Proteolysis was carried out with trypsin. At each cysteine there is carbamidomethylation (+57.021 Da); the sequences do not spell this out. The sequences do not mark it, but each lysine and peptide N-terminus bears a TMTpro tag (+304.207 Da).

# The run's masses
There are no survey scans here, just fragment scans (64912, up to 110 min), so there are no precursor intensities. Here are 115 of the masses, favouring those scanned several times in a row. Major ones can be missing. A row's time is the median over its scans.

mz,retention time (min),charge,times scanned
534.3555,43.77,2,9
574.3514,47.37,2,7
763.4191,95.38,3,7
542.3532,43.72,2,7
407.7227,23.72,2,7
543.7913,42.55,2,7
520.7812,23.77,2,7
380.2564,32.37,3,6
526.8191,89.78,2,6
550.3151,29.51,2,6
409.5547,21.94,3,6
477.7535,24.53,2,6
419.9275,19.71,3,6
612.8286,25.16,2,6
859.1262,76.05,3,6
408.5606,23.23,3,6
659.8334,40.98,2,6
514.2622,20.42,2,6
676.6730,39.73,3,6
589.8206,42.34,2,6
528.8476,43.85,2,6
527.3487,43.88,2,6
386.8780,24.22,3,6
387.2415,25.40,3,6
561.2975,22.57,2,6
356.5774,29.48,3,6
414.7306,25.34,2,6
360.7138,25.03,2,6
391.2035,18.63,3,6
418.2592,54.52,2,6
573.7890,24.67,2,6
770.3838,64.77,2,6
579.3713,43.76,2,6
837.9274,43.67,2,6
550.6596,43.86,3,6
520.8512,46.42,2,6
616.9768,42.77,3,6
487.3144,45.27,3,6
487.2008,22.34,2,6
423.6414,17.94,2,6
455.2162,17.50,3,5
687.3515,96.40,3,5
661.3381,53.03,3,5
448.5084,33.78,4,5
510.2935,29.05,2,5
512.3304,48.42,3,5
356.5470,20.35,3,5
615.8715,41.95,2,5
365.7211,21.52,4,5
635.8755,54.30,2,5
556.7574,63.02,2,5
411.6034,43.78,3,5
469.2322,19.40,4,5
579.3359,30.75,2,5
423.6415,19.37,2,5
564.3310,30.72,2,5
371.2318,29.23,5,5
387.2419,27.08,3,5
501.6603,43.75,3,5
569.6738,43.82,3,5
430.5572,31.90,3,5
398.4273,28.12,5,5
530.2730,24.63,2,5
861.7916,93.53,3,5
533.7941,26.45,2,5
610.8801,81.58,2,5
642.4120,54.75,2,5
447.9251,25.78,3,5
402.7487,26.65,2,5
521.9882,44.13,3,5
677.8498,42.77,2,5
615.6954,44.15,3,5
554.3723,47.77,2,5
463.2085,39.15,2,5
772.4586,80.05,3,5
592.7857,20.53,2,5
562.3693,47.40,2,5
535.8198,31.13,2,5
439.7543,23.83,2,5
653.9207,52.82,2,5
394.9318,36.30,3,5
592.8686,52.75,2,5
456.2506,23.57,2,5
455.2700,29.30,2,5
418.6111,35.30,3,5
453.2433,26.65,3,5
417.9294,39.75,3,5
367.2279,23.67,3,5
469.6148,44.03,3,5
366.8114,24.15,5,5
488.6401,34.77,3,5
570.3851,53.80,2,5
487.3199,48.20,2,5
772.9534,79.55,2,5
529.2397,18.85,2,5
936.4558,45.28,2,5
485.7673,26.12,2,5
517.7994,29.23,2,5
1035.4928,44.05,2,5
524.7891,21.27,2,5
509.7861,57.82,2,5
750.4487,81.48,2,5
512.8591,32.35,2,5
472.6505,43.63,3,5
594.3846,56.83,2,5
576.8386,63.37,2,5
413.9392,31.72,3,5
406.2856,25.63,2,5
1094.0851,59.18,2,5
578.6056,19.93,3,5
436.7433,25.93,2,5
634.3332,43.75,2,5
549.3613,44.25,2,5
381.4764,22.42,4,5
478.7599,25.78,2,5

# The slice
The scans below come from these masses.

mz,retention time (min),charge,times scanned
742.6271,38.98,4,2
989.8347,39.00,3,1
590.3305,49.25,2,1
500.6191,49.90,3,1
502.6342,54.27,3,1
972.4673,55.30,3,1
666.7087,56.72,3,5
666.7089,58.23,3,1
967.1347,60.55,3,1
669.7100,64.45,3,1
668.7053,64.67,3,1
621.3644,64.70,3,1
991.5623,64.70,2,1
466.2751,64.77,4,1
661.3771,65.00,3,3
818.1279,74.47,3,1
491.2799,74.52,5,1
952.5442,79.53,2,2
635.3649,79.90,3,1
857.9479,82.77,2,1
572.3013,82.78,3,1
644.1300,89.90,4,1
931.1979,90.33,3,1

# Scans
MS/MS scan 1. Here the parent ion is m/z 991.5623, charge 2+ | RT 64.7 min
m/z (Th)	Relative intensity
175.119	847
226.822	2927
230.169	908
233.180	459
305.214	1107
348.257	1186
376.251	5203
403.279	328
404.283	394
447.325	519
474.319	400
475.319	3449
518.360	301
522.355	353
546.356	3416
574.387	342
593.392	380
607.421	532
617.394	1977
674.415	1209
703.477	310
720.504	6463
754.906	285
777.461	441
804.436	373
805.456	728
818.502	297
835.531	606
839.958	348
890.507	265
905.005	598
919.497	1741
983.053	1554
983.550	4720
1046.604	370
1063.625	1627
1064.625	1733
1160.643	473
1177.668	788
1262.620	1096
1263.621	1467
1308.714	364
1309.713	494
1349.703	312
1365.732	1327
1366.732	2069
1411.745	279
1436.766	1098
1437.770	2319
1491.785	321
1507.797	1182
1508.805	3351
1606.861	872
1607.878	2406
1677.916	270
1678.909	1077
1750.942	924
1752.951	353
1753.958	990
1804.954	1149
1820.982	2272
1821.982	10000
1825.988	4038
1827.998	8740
Peaks accounted for:
175.12,y1+ +R
607.42,y2+ +K
720.50,y3+ +L
835.53,y4+ +D
1063.63,y6+ +PM
1177.67,y7+ +N
1308.71,y8+ +M
1365.73,y9+ +G
1436.77,y10+ +A
1507.80,y11+ +A
1606.86,y12+ +V
376.25,b1+ +A
475.32,b2+ +V
546.36,b3+ +A
617.39,b4+ +A
674.42,b5+ +G
805.46,b6+ +M
919.50,b7+ +N
1262.62,b10+ +PMD
703.48,y3-NH3+
818.50,y4-NH3+
1046.60,y6-NH3+
1160.64,y7-NH3+
348.26,a1+
447.33,a2+
518.36,a3+
777.46,a6+
983.05,parent-NH3++
305.21,tag ion
1064.63,y6+ iso1
1263.62,b10+ iso1
1309.71,y8+ iso1
1366.73,y9+ iso1
Proposed sequence: AVAAGMNPMDLKR [confident, 99%]

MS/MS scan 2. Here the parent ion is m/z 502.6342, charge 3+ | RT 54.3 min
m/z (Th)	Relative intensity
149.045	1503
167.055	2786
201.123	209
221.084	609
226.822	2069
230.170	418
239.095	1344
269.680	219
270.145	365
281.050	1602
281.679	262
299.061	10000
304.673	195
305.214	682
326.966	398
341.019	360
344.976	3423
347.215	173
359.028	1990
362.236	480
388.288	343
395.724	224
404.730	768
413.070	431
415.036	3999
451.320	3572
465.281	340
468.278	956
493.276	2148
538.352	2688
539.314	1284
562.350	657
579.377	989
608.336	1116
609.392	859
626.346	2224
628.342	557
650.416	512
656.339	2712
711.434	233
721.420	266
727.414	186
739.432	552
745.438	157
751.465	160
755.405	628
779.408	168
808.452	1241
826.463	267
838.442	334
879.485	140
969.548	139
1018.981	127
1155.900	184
Peaks accounted for:
451.32,y1+ +K
538.35,y2+ +S
269.68,y2++
609.39,y3+ +A
468.28,b1+ +Y
539.31,b2+ +A
626.35,b3+ +S
739.43,b4+ +L
826.46,b5+ +S
608.34,b3-H2O+
721.42,b4-H2O+
808.45,b5-H2O+
879.49,b6-H2O+
711.43,a4+
305.21,tag ion
Proposed sequence: YASLSAASK [confident, 99%]
Likely also present: GMYVTAQK, 3+, precursor 502.63. Ions: b2+ 493.28, y2+ 579.38, y3+ 650.42, b3+ 656.34, y4+ 751.47, b4+ 755.41

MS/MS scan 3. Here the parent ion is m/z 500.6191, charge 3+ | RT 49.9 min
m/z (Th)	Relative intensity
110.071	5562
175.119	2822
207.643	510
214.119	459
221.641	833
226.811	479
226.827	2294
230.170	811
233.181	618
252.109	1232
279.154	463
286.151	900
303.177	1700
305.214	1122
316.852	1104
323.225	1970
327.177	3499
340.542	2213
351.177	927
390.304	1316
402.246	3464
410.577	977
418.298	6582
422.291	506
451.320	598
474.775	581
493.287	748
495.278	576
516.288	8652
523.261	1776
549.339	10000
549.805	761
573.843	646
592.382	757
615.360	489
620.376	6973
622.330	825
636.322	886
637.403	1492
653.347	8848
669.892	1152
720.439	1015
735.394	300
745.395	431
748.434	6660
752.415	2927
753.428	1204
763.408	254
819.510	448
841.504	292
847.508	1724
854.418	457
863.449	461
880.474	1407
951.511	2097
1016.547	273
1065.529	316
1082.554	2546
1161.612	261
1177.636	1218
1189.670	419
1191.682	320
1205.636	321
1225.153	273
Peaks accounted for:
175.12,y1+ +R
303.18,y3+ +GA
402.25,y4+ +V
516.29,y5+ +N
653.35,y6+ +H
327.18,y6++
752.42,y7+ +V
880.47,y8+ +Q
951.51,y9+ +A
1082.55,y10+ +M
418.30,b1+ +L
549.34,b2+ +M
620.38,b3+ +A
748.43,b4+ +Q
847.51,b5+ +V
549.81,b7++ +HN
286.15,y3-NH3+
636.32,y6-NH3+
735.39,y7-NH3+
863.45,y8-NH3+
1065.53,y10-NH3+
390.30,a1+
592.38,a3+
720.44,a4+
819.51,a5+
214.12,NV internal
252.11,HN internal
351.18,VHN internal
110.07,imm(H)
305.21,tag ion
Proposed sequence: LMAQVHNVGAR [confident, 99%]

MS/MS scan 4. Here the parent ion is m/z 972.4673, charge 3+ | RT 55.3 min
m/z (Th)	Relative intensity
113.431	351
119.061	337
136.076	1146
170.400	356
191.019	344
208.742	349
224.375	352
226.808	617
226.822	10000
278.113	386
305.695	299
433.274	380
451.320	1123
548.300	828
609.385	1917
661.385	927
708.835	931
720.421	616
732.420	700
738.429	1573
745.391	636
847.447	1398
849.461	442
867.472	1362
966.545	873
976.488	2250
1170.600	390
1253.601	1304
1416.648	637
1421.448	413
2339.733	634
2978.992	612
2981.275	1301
Peaks accounted for:
451.32,y1+ +K
609.39,y3+ +GT
738.43,y4+ +E
867.47,y5+ +E
966.55,y6+ +V
1170.60,y8+ +GM(ox)
433.27,b1+ +Q
548.30,b2+ +D
661.39,b3+ +I
732.42,b4+ +A
847.45,b5+ +D
976.49,b6+ +E
1253.60,b8+ +YN
1416.65,b9+ +Y
720.42,y4-H2O+
849.46,y5-H2O+
278.11,YN internal
136.08,imm(Y)
Proposed sequence: QDIADEYNYQNSGM(ox)VEEGTK [confident, 99%]

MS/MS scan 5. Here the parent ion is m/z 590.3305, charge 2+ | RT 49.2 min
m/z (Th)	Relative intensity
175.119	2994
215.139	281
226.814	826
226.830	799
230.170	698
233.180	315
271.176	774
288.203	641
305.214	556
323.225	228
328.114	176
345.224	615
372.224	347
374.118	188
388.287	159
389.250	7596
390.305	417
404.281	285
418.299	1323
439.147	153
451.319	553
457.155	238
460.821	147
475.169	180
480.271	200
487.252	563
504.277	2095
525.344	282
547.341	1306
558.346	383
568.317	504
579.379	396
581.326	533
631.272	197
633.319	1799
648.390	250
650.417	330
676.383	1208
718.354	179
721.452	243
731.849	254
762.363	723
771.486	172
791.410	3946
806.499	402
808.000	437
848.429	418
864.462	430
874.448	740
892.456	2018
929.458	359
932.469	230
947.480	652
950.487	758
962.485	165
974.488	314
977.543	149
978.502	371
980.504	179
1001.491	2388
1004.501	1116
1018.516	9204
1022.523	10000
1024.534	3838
Peaks accounted for:
175.12,y1+ +R
288.20,y2+ +L
389.25,y3+ +T
504.28,y4+ +D
633.32,y5+ +E
762.36,y6+ +E
418.30,b1+ +L
547.34,b2+ +E
676.38,b3+ +E
791.41,b4+ +D
892.46,b5+ +T
271.18,y2-NH3+
372.22,y3-NH3+
487.25,y4-NH3+
874.45,b5-H2O+
390.31,a1+
648.39,a3+
864.46,a5+
581.33,parent-H2O++
215.14,TL internal
374.12,EED internal
475.17,EEDT internal
305.21,tag ion
Proposed sequence: LEEDTLR [confident, 99%]

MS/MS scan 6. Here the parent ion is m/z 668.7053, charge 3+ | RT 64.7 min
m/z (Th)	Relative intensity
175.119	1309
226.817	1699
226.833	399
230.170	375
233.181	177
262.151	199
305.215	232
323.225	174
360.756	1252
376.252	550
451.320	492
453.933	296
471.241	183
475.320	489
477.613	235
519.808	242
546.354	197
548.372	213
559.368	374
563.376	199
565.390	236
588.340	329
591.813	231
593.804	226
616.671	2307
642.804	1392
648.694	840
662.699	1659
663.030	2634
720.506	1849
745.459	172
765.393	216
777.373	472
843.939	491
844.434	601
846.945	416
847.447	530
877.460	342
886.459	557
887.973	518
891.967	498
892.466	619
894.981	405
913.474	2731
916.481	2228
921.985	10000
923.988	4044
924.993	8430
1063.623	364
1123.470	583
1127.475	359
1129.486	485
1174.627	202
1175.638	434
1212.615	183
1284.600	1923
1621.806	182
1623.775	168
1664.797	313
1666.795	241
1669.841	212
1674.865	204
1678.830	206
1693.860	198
Peaks accounted for: no ion series assigned
Proposed sequence: not identified

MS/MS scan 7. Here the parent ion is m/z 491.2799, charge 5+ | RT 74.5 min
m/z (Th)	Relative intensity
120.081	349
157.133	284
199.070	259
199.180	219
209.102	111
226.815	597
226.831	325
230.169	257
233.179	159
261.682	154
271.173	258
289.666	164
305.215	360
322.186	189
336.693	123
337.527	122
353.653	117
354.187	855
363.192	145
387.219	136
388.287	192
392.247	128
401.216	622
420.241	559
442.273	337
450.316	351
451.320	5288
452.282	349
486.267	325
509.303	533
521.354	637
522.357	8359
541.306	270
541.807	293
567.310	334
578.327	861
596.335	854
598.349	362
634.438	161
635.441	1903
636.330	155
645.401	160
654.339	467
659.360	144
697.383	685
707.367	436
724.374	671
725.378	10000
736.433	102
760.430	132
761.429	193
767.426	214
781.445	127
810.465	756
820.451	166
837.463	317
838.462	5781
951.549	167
Peaks accounted for:
451.32,y1+ +K
442.27,b1+ +H
271.17,b2++ +V
336.69,b3++ +M
401.22,b4++ +E
486.27,b6++ +LG
761.43,y11-NH3++
305.22,tag ion
Proposed sequence: HVMELGIPNMHPELVK [fairly confident, 90%]

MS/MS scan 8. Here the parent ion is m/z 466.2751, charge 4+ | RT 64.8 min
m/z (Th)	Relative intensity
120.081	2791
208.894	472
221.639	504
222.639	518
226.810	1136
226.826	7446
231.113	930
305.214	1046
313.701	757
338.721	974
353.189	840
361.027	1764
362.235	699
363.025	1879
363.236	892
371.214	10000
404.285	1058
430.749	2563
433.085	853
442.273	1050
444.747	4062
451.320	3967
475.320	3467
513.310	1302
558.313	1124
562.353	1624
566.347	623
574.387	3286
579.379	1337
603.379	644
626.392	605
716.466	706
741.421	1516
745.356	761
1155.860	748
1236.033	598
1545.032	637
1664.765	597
Peaks accounted for:
451.32,y1+ +K
579.38,y2+ +Q
338.72,y3++ +P
442.27,b1+ +H
221.64,b1++
513.31,b2+ +A
626.39,b3+ +I
313.70,b3++
741.42,b4+ +D
371.21,b4++
444.75,b5++ +F
558.31,b7++ +LN
562.35,y2-NH3+
120.08,imm(F)
305.21,tag ion
Proposed sequence: HAIDFLNAPQK [confident, 99%]

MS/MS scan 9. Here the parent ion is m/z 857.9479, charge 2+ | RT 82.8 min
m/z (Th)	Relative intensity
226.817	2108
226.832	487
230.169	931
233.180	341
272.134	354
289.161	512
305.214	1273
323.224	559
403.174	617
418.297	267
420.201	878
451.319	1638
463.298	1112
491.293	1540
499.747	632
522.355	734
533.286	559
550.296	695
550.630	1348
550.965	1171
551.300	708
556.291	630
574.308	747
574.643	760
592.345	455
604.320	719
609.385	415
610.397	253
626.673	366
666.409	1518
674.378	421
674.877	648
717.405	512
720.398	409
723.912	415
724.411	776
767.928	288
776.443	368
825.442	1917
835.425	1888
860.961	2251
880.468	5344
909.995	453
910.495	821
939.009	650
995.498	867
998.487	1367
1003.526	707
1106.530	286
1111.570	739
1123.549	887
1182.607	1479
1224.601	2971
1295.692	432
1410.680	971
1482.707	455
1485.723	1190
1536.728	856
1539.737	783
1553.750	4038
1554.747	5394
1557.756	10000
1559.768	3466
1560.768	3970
Peaks accounted for:
289.16,y3+ +GGR
420.20,y4+ +M
533.29,y5+ +I
604.32,y6+ +A
717.41,y7+ +I
880.47,y8+ +Y
995.50,y9+ +D
1123.55,y10+ +Q
1224.60,y11+ +T
491.29,b1+ +W
592.35,b2+ +T
720.40,b3+ +Q
835.43,b4+ +D
998.49,b5+ +Y
1111.57,b6+ +I
1182.61,b7+ +A
1295.69,b8+ +I
272.13,y3-NH3+
403.17,y4-NH3+
1106.53,y10-NH3+
463.30,a1+
305.21,tag ion
Proposed sequence: WTQDYIAIMGGR [confident, 99%]

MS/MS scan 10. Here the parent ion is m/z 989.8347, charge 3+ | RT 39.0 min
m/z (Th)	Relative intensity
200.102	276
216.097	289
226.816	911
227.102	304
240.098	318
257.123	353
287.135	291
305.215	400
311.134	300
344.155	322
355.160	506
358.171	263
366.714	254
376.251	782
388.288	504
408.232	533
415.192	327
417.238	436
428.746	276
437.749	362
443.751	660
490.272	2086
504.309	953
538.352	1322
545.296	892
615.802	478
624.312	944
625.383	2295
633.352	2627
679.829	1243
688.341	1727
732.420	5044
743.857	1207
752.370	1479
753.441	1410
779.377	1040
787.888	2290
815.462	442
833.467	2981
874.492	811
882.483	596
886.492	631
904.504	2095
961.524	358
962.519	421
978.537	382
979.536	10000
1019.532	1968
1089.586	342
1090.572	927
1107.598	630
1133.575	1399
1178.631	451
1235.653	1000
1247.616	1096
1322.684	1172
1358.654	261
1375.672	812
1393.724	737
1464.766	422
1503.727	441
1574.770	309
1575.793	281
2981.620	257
Peaks accounted for:
538.35,y2+ +KS
625.38,y3+ +S
753.44,y4+ +Q
882.48,y5+ +E
979.54,y6+ +P
490.27,y6++
1107.60,y7+ +Q
1178.63,y8+ +A
1235.65,y9+ +G
1322.68,y10+ +S
1393.72,y11+ +A
1464.77,y12+ +A
376.25,b1+ +A
504.31,b2+ +Q
633.35,b3+ +E
732.42,b4+ +V
833.47,b5+ +T
904.50,b6+ +A
1019.53,b7+ +D
1133.58,b8+ +N
1247.62,b9+ +N
1375.67,b10+ +Q
1503.73,b11+ +Q
1574.77,b12+ +A
961.52,y6-H2O+
962.52,y6-NH3+
1089.59,y7-H2O+
1090.57,y7-NH3+
545.30,y7-H2O++
1575.79,y13-NH3+
815.46,b5-H2O+
886.49,b6-H2O+
1358.65,b10-NH3+
200.10,QA internal
216.10,QS internal
227.10,PE internal
257.12,QQ internal
287.14,AASG internal
344.16,SGAQ internal
355.16,QPE internal
358.17,QAAS internal
874.49,PEQSK internal
305.22,tag ion
Proposed sequence: AQEVTADNNQQAASGAQPEQSKS [confident, 99%]

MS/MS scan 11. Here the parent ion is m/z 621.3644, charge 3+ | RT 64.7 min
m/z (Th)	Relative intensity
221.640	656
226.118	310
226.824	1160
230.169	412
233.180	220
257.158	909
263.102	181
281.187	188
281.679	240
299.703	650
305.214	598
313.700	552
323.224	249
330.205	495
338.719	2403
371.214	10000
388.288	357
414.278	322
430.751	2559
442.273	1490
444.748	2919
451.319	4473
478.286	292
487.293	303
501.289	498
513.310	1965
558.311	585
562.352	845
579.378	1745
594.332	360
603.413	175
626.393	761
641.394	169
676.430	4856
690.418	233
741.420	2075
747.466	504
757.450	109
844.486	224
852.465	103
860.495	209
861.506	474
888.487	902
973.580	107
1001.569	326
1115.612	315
Same neutral mass as scan 8, in a different charge state and at about the same time. The peaks in common include scan 8's b3++, b4+, b4++, b5++, b7++, y1+, y2+ and y3++.
Peaks accounted for:
451.32,y1+ +K
579.38,y2+ +Q
676.43,y3+ +P
338.72,y3++
747.47,y4+ +A
861.51,y5+ +N
442.27,b1+ +H
221.64,b1++
513.31,b2+ +A
257.16,b2++
626.39,b3+ +I
313.70,b3++
741.42,b4+ +D
371.21,b4++
888.49,b5+ +F
444.75,b5++
1001.57,b6+ +L
501.29,b6++
1115.61,b7+ +N
558.31,b7++
562.35,y2-NH3+
281.68,y2-NH3++
330.21,y3-NH3++
844.49,y5-NH3+
414.28,a1+
860.50,a5+
973.58,a6+
226.12,PQ internal
263.10,DF internal
305.21,tag ion
Proposed sequence: HAIDFLNAPQK [confident, 99%]

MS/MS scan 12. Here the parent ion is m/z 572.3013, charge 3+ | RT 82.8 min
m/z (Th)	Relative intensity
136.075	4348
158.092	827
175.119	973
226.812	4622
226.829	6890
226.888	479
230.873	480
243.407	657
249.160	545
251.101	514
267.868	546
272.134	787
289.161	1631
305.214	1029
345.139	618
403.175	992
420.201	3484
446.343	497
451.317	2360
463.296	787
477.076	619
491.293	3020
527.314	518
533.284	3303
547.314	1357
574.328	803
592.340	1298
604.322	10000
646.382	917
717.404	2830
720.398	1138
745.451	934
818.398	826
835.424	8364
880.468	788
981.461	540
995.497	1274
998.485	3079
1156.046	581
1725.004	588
The same neutral mass as scan 9, at another charge and at about the same time. Recurring here: scan 9's b5+, y3+, y4+, y5+, y6+, y7+, y8+ and y9+.
Peaks accounted for:
175.12,y1+ +R
289.16,y3+ +GG
420.20,y4+ +M
533.28,y5+ +I
604.32,y6+ +A
717.40,y7+ +I
880.47,y8+ +Y
995.50,y9+ +D
491.29,b1+ +W
592.34,b2+ +T
720.40,b3+ +Q
835.42,b4+ +D
998.49,b5+ +Y
158.09,y1-NH3+
272.13,y3-NH3+
403.18,y4-NH3+
574.33,b2-H2O+
818.40,b4-NH3+
981.46,b5-NH3+
463.30,a1+
345.14,TQD internal
136.08,imm(Y)
305.21,tag ion
Proposed sequence: WTQDYIAIMGGR [confident, 99%]

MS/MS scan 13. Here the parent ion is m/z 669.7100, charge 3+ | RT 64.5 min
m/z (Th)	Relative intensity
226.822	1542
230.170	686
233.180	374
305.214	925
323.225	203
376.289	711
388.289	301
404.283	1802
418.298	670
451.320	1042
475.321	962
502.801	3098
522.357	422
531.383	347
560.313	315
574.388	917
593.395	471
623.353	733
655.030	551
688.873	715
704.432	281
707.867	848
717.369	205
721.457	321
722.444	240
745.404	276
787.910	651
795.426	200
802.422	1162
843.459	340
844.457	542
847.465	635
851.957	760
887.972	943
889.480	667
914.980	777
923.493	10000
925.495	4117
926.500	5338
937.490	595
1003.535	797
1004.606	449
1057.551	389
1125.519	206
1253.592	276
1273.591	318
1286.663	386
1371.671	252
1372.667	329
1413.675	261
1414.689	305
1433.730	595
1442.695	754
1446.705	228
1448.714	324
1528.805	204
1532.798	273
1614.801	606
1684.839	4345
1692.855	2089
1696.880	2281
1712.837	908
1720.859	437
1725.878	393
Peaks accounted for:
721.46,y4+
1004.61,y6+ +PW
502.80,y6++
560.31,y7++ +D
795.43,y12++
418.30,b1+ +L
531.38,b2+ +I
1003.54,b7+
1286.66,b9+ +PW
704.43,y4-NH3+
305.21,tag ion
Proposed sequence: LIGQGDDPWGGKR [fairly confident, 85%]

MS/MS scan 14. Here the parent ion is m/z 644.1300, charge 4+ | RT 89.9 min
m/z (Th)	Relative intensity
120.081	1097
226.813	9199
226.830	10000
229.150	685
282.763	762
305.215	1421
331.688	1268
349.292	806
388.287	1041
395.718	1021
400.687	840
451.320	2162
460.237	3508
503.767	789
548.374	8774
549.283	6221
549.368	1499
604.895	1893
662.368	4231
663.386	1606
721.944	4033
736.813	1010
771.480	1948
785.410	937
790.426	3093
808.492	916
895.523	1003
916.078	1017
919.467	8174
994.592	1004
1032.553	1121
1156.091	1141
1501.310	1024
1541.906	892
Peaks accounted for:
451.32,y1+ +K
548.37,y2+ +P
604.90,y5++ +LKD
721.94,y7++ +SF
771.48,y8++ +V
549.28,b2+ +ED
662.37,b3+ +L
790.43,b4+ +Q
919.47,b5+ +E
1032.55,b6+ +I
808.49,FLKD internal
120.08,imm(F)
305.22,tag ion
Proposed sequence: EDLQEIVSFLKDPK [confident, 99%]

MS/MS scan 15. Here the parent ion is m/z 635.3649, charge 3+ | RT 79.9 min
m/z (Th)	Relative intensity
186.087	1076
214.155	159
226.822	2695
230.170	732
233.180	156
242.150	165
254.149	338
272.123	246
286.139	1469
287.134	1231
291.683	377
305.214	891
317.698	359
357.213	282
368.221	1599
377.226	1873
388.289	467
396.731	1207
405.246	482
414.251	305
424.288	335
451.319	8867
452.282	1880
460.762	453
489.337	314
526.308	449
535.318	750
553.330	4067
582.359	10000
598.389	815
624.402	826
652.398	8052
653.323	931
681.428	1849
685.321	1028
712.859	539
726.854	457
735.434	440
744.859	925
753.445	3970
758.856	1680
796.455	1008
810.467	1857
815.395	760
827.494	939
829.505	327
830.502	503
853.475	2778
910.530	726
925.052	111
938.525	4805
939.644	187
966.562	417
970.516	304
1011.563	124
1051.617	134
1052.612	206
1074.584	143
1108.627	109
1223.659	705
Peaks accounted for:
451.32,y1+ +K
582.36,y2+ +M
291.68,y2++
681.43,y3+ +V
796.46,y4+ +D
853.48,y5+ +G
966.56,y6+ +L
452.28,b1+ +F
553.33,b2+ +T
652.40,b3+ +V
753.45,b4+ +T
810.47,b5+ +G
938.53,b6+ +Q
1051.62,b7+ +L
1108.63,b8+ +G
1223.66,b9+ +D
535.32,b2-H2O+
735.43,b4-H2O+
424.29,a1+
624.40,a3+
910.53,a6+
186.09,GQ internal
214.16,QL-CO internal
242.15,QL internal
272.12,GDV internal
286.14,LGD internal
287.13,TGQ internal
305.21,tag ion
Proposed sequence: FTVTGQLGDVMK [confident, 99%]

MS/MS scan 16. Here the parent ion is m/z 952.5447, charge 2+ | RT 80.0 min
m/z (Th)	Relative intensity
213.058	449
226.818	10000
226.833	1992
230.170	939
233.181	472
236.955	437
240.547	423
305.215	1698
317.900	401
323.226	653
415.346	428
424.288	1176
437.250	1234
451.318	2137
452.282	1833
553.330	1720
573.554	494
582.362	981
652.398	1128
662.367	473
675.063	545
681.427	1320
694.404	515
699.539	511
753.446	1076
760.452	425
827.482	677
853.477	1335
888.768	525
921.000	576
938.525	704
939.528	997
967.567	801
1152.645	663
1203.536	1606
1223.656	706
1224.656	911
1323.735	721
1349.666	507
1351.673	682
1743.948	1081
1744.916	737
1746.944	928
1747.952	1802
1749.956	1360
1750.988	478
Same neutral mass as scan 15, at another charge and at about the same time. Shared peaks include scan 15's b3+, b4+, b6+, b9+, y1+, y2+, y3+ and y5+.
Peaks accounted for:
451.32,y1+ +K
582.36,y2+ +M
681.43,y3+ +V
853.48,y5+ +GD
452.28,b1+ +F
553.33,b2+ +T
652.40,b3+ +V
753.45,b4+ +T
938.53,b6+ +GQ
1223.66,b9+ +LGD
424.29,a1+
305.22,tag ion
1224.66,b9+ iso1
Proposed sequence: FTVTGQLGDVMK [confident, 99%]

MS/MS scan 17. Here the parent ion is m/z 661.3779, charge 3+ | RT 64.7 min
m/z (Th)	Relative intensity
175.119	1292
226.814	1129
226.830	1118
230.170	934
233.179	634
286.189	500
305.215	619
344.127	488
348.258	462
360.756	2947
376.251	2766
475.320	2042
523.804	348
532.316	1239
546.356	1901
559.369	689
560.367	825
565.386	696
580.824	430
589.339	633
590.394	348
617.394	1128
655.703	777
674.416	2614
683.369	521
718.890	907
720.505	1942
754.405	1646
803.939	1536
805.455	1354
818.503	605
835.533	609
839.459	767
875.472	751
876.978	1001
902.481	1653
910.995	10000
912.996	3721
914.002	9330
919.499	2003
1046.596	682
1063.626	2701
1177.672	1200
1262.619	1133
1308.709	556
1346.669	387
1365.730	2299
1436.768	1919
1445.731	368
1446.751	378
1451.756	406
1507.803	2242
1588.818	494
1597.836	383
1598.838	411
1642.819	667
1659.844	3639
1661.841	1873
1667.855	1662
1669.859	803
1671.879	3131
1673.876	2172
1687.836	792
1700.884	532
The same neutral mass as scan 1, in a different charge state and at about the same time. The peaks in common include scan 1's y3+, y4+, y6+, y7+, y8+, y9+, y10+ and y11+.
Peaks accounted for:
175.12,y1+ +R
720.51,y3+ +LK
360.76,y3++
835.53,y4+ +D
1063.63,y6+ +PM
532.32,y6++
1177.67,y7+ +N
589.34,y7++
1308.71,y8+ +M
1365.73,y9+ +G
683.37,y9++
1436.77,y10+ +A
718.89,y10++
1507.80,y11+ +A
754.41,y11++
803.94,y12++ +V
376.25,b1+ +A
475.32,b2+ +V
546.36,b3+ +A
617.39,b4+ +A
674.42,b5+ +G
805.46,b6+ +M
919.50,b7+ +N
1262.62,b10+ +PMD
590.39,y2-NH3+
818.50,y4-NH3+
1046.60,y6-NH3+
523.80,y6-NH3++
580.82,y7-NH3++
348.26,a1+
655.70,parent-NH3+++
344.13,PMD internal
305.22,tag ion
Proposed sequence: AVAAGMNPMDLKR [confident, 99%]

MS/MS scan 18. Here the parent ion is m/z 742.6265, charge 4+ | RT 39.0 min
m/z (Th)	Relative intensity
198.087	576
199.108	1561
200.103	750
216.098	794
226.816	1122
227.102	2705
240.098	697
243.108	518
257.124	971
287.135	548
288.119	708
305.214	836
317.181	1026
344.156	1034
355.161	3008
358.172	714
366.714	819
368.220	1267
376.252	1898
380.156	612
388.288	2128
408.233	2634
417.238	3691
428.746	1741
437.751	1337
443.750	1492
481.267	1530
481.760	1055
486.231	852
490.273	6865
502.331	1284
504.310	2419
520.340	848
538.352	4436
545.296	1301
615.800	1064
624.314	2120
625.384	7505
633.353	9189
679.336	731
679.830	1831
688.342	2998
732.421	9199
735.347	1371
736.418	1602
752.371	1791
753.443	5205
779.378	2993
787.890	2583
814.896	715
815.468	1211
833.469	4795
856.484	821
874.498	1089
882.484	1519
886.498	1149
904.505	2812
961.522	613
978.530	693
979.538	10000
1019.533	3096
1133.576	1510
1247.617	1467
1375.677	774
Same neutral mass as scan 10, at another charge and at about the same time. The peaks in common include scan 10's b9+, b10+, y2+, y3+, y4+, y5+, y6+ and y6++.
Peaks accounted for:
538.35,y2+ +KS
625.38,y3+ +S
753.44,y4+ +Q
882.48,y5+ +E
979.54,y6+ +P
490.27,y6++
376.25,b1+ +A
504.31,b2+ +Q
633.35,b3+ +E
732.42,b4+ +V
833.47,b5+ +T
904.51,b6+ +A
1019.53,b7+ +D
1133.58,b8+ +N
1247.62,b9+ +N
1375.68,b10+ +Q
520.34,y2-H2O+
736.42,y4-NH3+
368.22,y4-H2O++
961.52,y6-H2O+
481.27,y6-H2O++
481.76,y6-NH3++
545.30,y7-H2O++
886.50,b6-H2O+
198.09,QS-H2O internal
199.11,PE-CO internal
200.10,QA internal
216.10,QS internal
227.10,PE internal
243.11,NQ internal
257.12,QQ internal
287.14,AASG internal
288.12,TAD internal
344.16,SGAQ internal
355.16,QPE internal
358.17,QAAS internal
874.50,PEQSK internal
305.21,tag ion
Proposed sequence: AQEVTADNNQQAASGAQPEQSKS [confident, 99%]

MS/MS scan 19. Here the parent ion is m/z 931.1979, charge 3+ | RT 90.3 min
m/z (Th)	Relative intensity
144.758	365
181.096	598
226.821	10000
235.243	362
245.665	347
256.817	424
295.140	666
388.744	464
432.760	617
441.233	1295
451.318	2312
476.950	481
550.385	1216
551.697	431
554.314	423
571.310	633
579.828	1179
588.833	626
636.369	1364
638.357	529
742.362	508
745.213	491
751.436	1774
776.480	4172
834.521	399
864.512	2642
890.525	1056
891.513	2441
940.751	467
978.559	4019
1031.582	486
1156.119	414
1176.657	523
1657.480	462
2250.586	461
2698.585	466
Peaks accounted for:
451.32,y1+ +K
550.39,y2+ +V
776.48,y4+ +PE
388.74,y4++
890.53,y5+ +N
751.44,b4+
864.51,b5+ +L
978.56,b6+ +N
1176.66,b8+ +PT
441.23,PTIE internal
554.31,PTIEL internal
Proposed sequence: MTTLLNPTIELIEQNPEVK [confident, 99%]

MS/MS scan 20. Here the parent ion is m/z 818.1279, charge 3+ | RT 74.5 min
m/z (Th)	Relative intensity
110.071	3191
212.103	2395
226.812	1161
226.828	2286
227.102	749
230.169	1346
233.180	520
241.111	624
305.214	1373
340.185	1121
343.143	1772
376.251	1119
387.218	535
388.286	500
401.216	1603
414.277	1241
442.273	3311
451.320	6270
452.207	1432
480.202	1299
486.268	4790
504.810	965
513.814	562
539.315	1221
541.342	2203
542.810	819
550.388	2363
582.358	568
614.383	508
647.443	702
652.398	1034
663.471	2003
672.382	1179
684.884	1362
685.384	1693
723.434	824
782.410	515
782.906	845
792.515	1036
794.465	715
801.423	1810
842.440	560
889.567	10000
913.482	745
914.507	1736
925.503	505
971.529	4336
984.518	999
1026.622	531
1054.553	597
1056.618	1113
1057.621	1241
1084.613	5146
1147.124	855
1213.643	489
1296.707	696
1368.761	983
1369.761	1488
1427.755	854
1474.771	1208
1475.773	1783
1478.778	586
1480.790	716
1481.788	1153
The same neutral mass as scan 7, in a different charge state and at about the same time. Recurring here: that scan's b1+, b4++, b6++ and y1+.
Peaks accounted for:
451.32,y1+ +K
550.39,y2+ +V
663.47,y3+ +L
792.52,y4+ +E
889.57,y5+ +P
1026.62,y6+ +H
513.81,y6++
1368.76,y9+ +PNM
684.88,y9++
442.27,b1+ +H
541.34,b2+ +V
672.38,b3+ +M
801.42,b4+ +E
401.22,b4++
914.51,b5+ +L
971.53,b6+ +G
486.27,b6++
1084.61,b7+ +I
542.81,b7++
782.41,b11++
504.81,y6-H2O++
414.28,a1+
1056.62,a7+
212.10,PN internal
227.10,PE internal
340.19,PEL internal
343.14,PNM internal
480.20,PNMH internal
110.07,imm(H)
305.21,tag ion
685.38,y9++ iso1
782.91,b11++ iso1
1057.62,a7+ iso1
1369.76,y9+ iso1
Proposed sequence: HVMELGIPNMHPELVK [confident, 99%]

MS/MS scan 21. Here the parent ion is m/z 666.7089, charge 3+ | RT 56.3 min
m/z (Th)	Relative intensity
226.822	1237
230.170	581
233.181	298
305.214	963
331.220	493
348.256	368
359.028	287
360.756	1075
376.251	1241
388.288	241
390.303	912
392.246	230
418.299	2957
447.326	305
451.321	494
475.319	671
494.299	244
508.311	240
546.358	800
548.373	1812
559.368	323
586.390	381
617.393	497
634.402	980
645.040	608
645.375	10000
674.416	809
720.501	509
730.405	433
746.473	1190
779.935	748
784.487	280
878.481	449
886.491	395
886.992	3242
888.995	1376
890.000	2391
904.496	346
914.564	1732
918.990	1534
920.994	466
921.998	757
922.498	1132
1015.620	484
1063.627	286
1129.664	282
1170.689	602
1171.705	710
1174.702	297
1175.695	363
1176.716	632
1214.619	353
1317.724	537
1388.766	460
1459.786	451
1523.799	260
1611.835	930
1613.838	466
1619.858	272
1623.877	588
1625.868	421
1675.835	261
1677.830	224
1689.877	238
Compared with scan 17, the neutral mass is about 15.99 Da heavier. The peaks in common include that scan's b1+, b2+, b3+, b4+, b5+, y3+, y3++ and y6+. Moved by the same mass: that scan's y11+ to 1523.80.
Peaks accounted for:
720.50,y3+ +LKR
360.76,y3++
1063.63,y6+ +PMD
1523.80,y11+
376.25,b1+ +A
475.32,b2+ +V
546.36,b3+ +A
617.39,b4+ +A
674.42,b5+ +G
1317.72,y9-CH4SO+
1388.77,y10-CH4SO+
1214.62,b10-CH4SO+
348.26,a1+
447.33,a2+
645.38,parent-CH4SO+++
305.21,tag ion
Proposed sequence: AVAAGM(ox)NPMDLKR [fairly confident, 85%]

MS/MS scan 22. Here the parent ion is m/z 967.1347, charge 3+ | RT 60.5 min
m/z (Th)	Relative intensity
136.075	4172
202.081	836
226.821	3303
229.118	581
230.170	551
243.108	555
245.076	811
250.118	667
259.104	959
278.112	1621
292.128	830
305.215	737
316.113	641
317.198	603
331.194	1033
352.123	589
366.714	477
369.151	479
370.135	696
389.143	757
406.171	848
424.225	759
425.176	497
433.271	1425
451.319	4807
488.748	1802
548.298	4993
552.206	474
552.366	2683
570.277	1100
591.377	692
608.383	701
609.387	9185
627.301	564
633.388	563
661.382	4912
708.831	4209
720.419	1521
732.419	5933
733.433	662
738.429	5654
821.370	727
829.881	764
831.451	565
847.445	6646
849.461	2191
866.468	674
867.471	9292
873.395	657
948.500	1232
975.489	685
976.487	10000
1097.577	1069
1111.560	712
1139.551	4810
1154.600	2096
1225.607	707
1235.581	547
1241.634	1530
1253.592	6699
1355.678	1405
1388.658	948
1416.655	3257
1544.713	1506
Against scan 4, this peptide measures about 16.00 Da lighter. The peaks in common include scan 4's b5+, b6+, b8+, b9+, y1+, y3+, y4+ and y5+. Shifted by that mass: scan 4's y8+ to 1154.60.
Peaks accounted for:
451.32,y1+ +K
552.37,y2+ +T
609.39,y3+ +G
738.43,y4+ +E
867.47,y5+ +E
1097.58,y7+ +MV
1154.60,y8+ +G
1241.63,y9+ +S
1355.68,y10+ +N
433.27,b1+ +Q
548.30,b2+ +D
661.38,b3+ +I
732.42,b4+ +A
847.45,b5+ +D
976.49,b6+ +E
1139.55,b7+ +Y
1253.59,b8+ +N
1416.66,b9+ +Y
1544.71,b10+ +Q
591.38,y3-H2O+
720.42,y4-H2O+
849.46,y5-H2O+
1235.58,b8-H2O+
633.39,a3+
1111.56,a7+
1388.66,a9+
202.08,NS internal
229.12,DI internal
243.11,QN internal
245.08,DE internal
250.12,YN-CO internal
259.10,NSG internal
278.11,YN internal
292.13,YQ internal
316.11,ADE internal
406.17,NYQ internal
136.08,imm(Y)
305.22,tag ion
Proposed sequence: QDIADEYNYQNSGMVEEGTK [confident, 99%]

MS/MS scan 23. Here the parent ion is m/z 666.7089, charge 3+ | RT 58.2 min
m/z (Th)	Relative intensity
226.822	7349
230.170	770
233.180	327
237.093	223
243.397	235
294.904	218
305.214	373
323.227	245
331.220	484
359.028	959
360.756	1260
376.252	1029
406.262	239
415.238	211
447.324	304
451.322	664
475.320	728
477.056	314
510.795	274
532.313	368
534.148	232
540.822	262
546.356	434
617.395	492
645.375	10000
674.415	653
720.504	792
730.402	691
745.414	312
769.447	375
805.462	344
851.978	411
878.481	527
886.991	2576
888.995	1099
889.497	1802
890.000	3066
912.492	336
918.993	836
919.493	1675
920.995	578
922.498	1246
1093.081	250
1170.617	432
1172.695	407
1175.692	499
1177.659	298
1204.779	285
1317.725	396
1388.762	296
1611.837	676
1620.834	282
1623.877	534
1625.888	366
The same precursor as scan 21, but 2 min later. A modification may sit on another residue here, which would move the fragments between the two sites. Recurring here: that scan's b1+, b2+, b3+, b4+, b5+, y3+ and y3++.
Peaks accounted for:
720.50,y3+ +LKR
360.76,y3++
376.25,b1+ +A
475.32,b2+ +V
546.36,b3+ +A
617.40,b4+ +A
674.42,b5+ +G
805.46,b6+ +M
919.49,b7+ +N
912.49,b12++
1317.73,y9-CH4SO+
1388.76,y10-CH4SO+
447.32,a2+
645.38,parent-CH4SO+++
305.21,tag ion
Proposed sequence: AVAAGMNPM(ox)DLKR [tentative, 55%]; alternatively AVAAGM(ox)NPMDLKR [tentative, 45%]
These differ only in where the modification sits.

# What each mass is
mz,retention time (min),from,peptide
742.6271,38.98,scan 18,AQEVTADNNQQAASGAQPEQSKS
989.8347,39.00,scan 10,AQEVTADNNQQAASGAQPEQSKS
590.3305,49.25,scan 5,LEEDTLR
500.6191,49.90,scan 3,LMAQVHNVGAR
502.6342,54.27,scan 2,YASLSAASK
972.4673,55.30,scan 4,QDIADEYNYQNSGM(ox)VEEGTK
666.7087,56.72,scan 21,AVAAGM(ox)NPMDLKR
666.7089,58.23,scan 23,AVAAGMNPM(ox)DLKR (site uncertain)
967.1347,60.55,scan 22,QDIADEYNYQNSGMVEEGTK
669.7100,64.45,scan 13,LIGQGDDPWGGKR
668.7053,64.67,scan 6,not assigned
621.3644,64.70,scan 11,HAIDFLNAPQK
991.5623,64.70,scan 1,AVAAGMNPMDLKR
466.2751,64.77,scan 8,HAIDFLNAPQK
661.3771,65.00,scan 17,AVAAGMNPMDLKR
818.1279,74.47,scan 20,HVMELGIPNMHPELVK
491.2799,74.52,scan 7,HVMELGIPNMHPELVK
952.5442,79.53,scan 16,FTVTGQLGDVMK
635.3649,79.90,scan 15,FTVTGQLGDVMK
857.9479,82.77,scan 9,WTQDYIAIMGGR
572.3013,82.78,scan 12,WTQDYIAIMGGR
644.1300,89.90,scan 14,EDLQEIVSFLKDPK
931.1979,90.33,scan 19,MTTLLNPTIELIEQNPEVK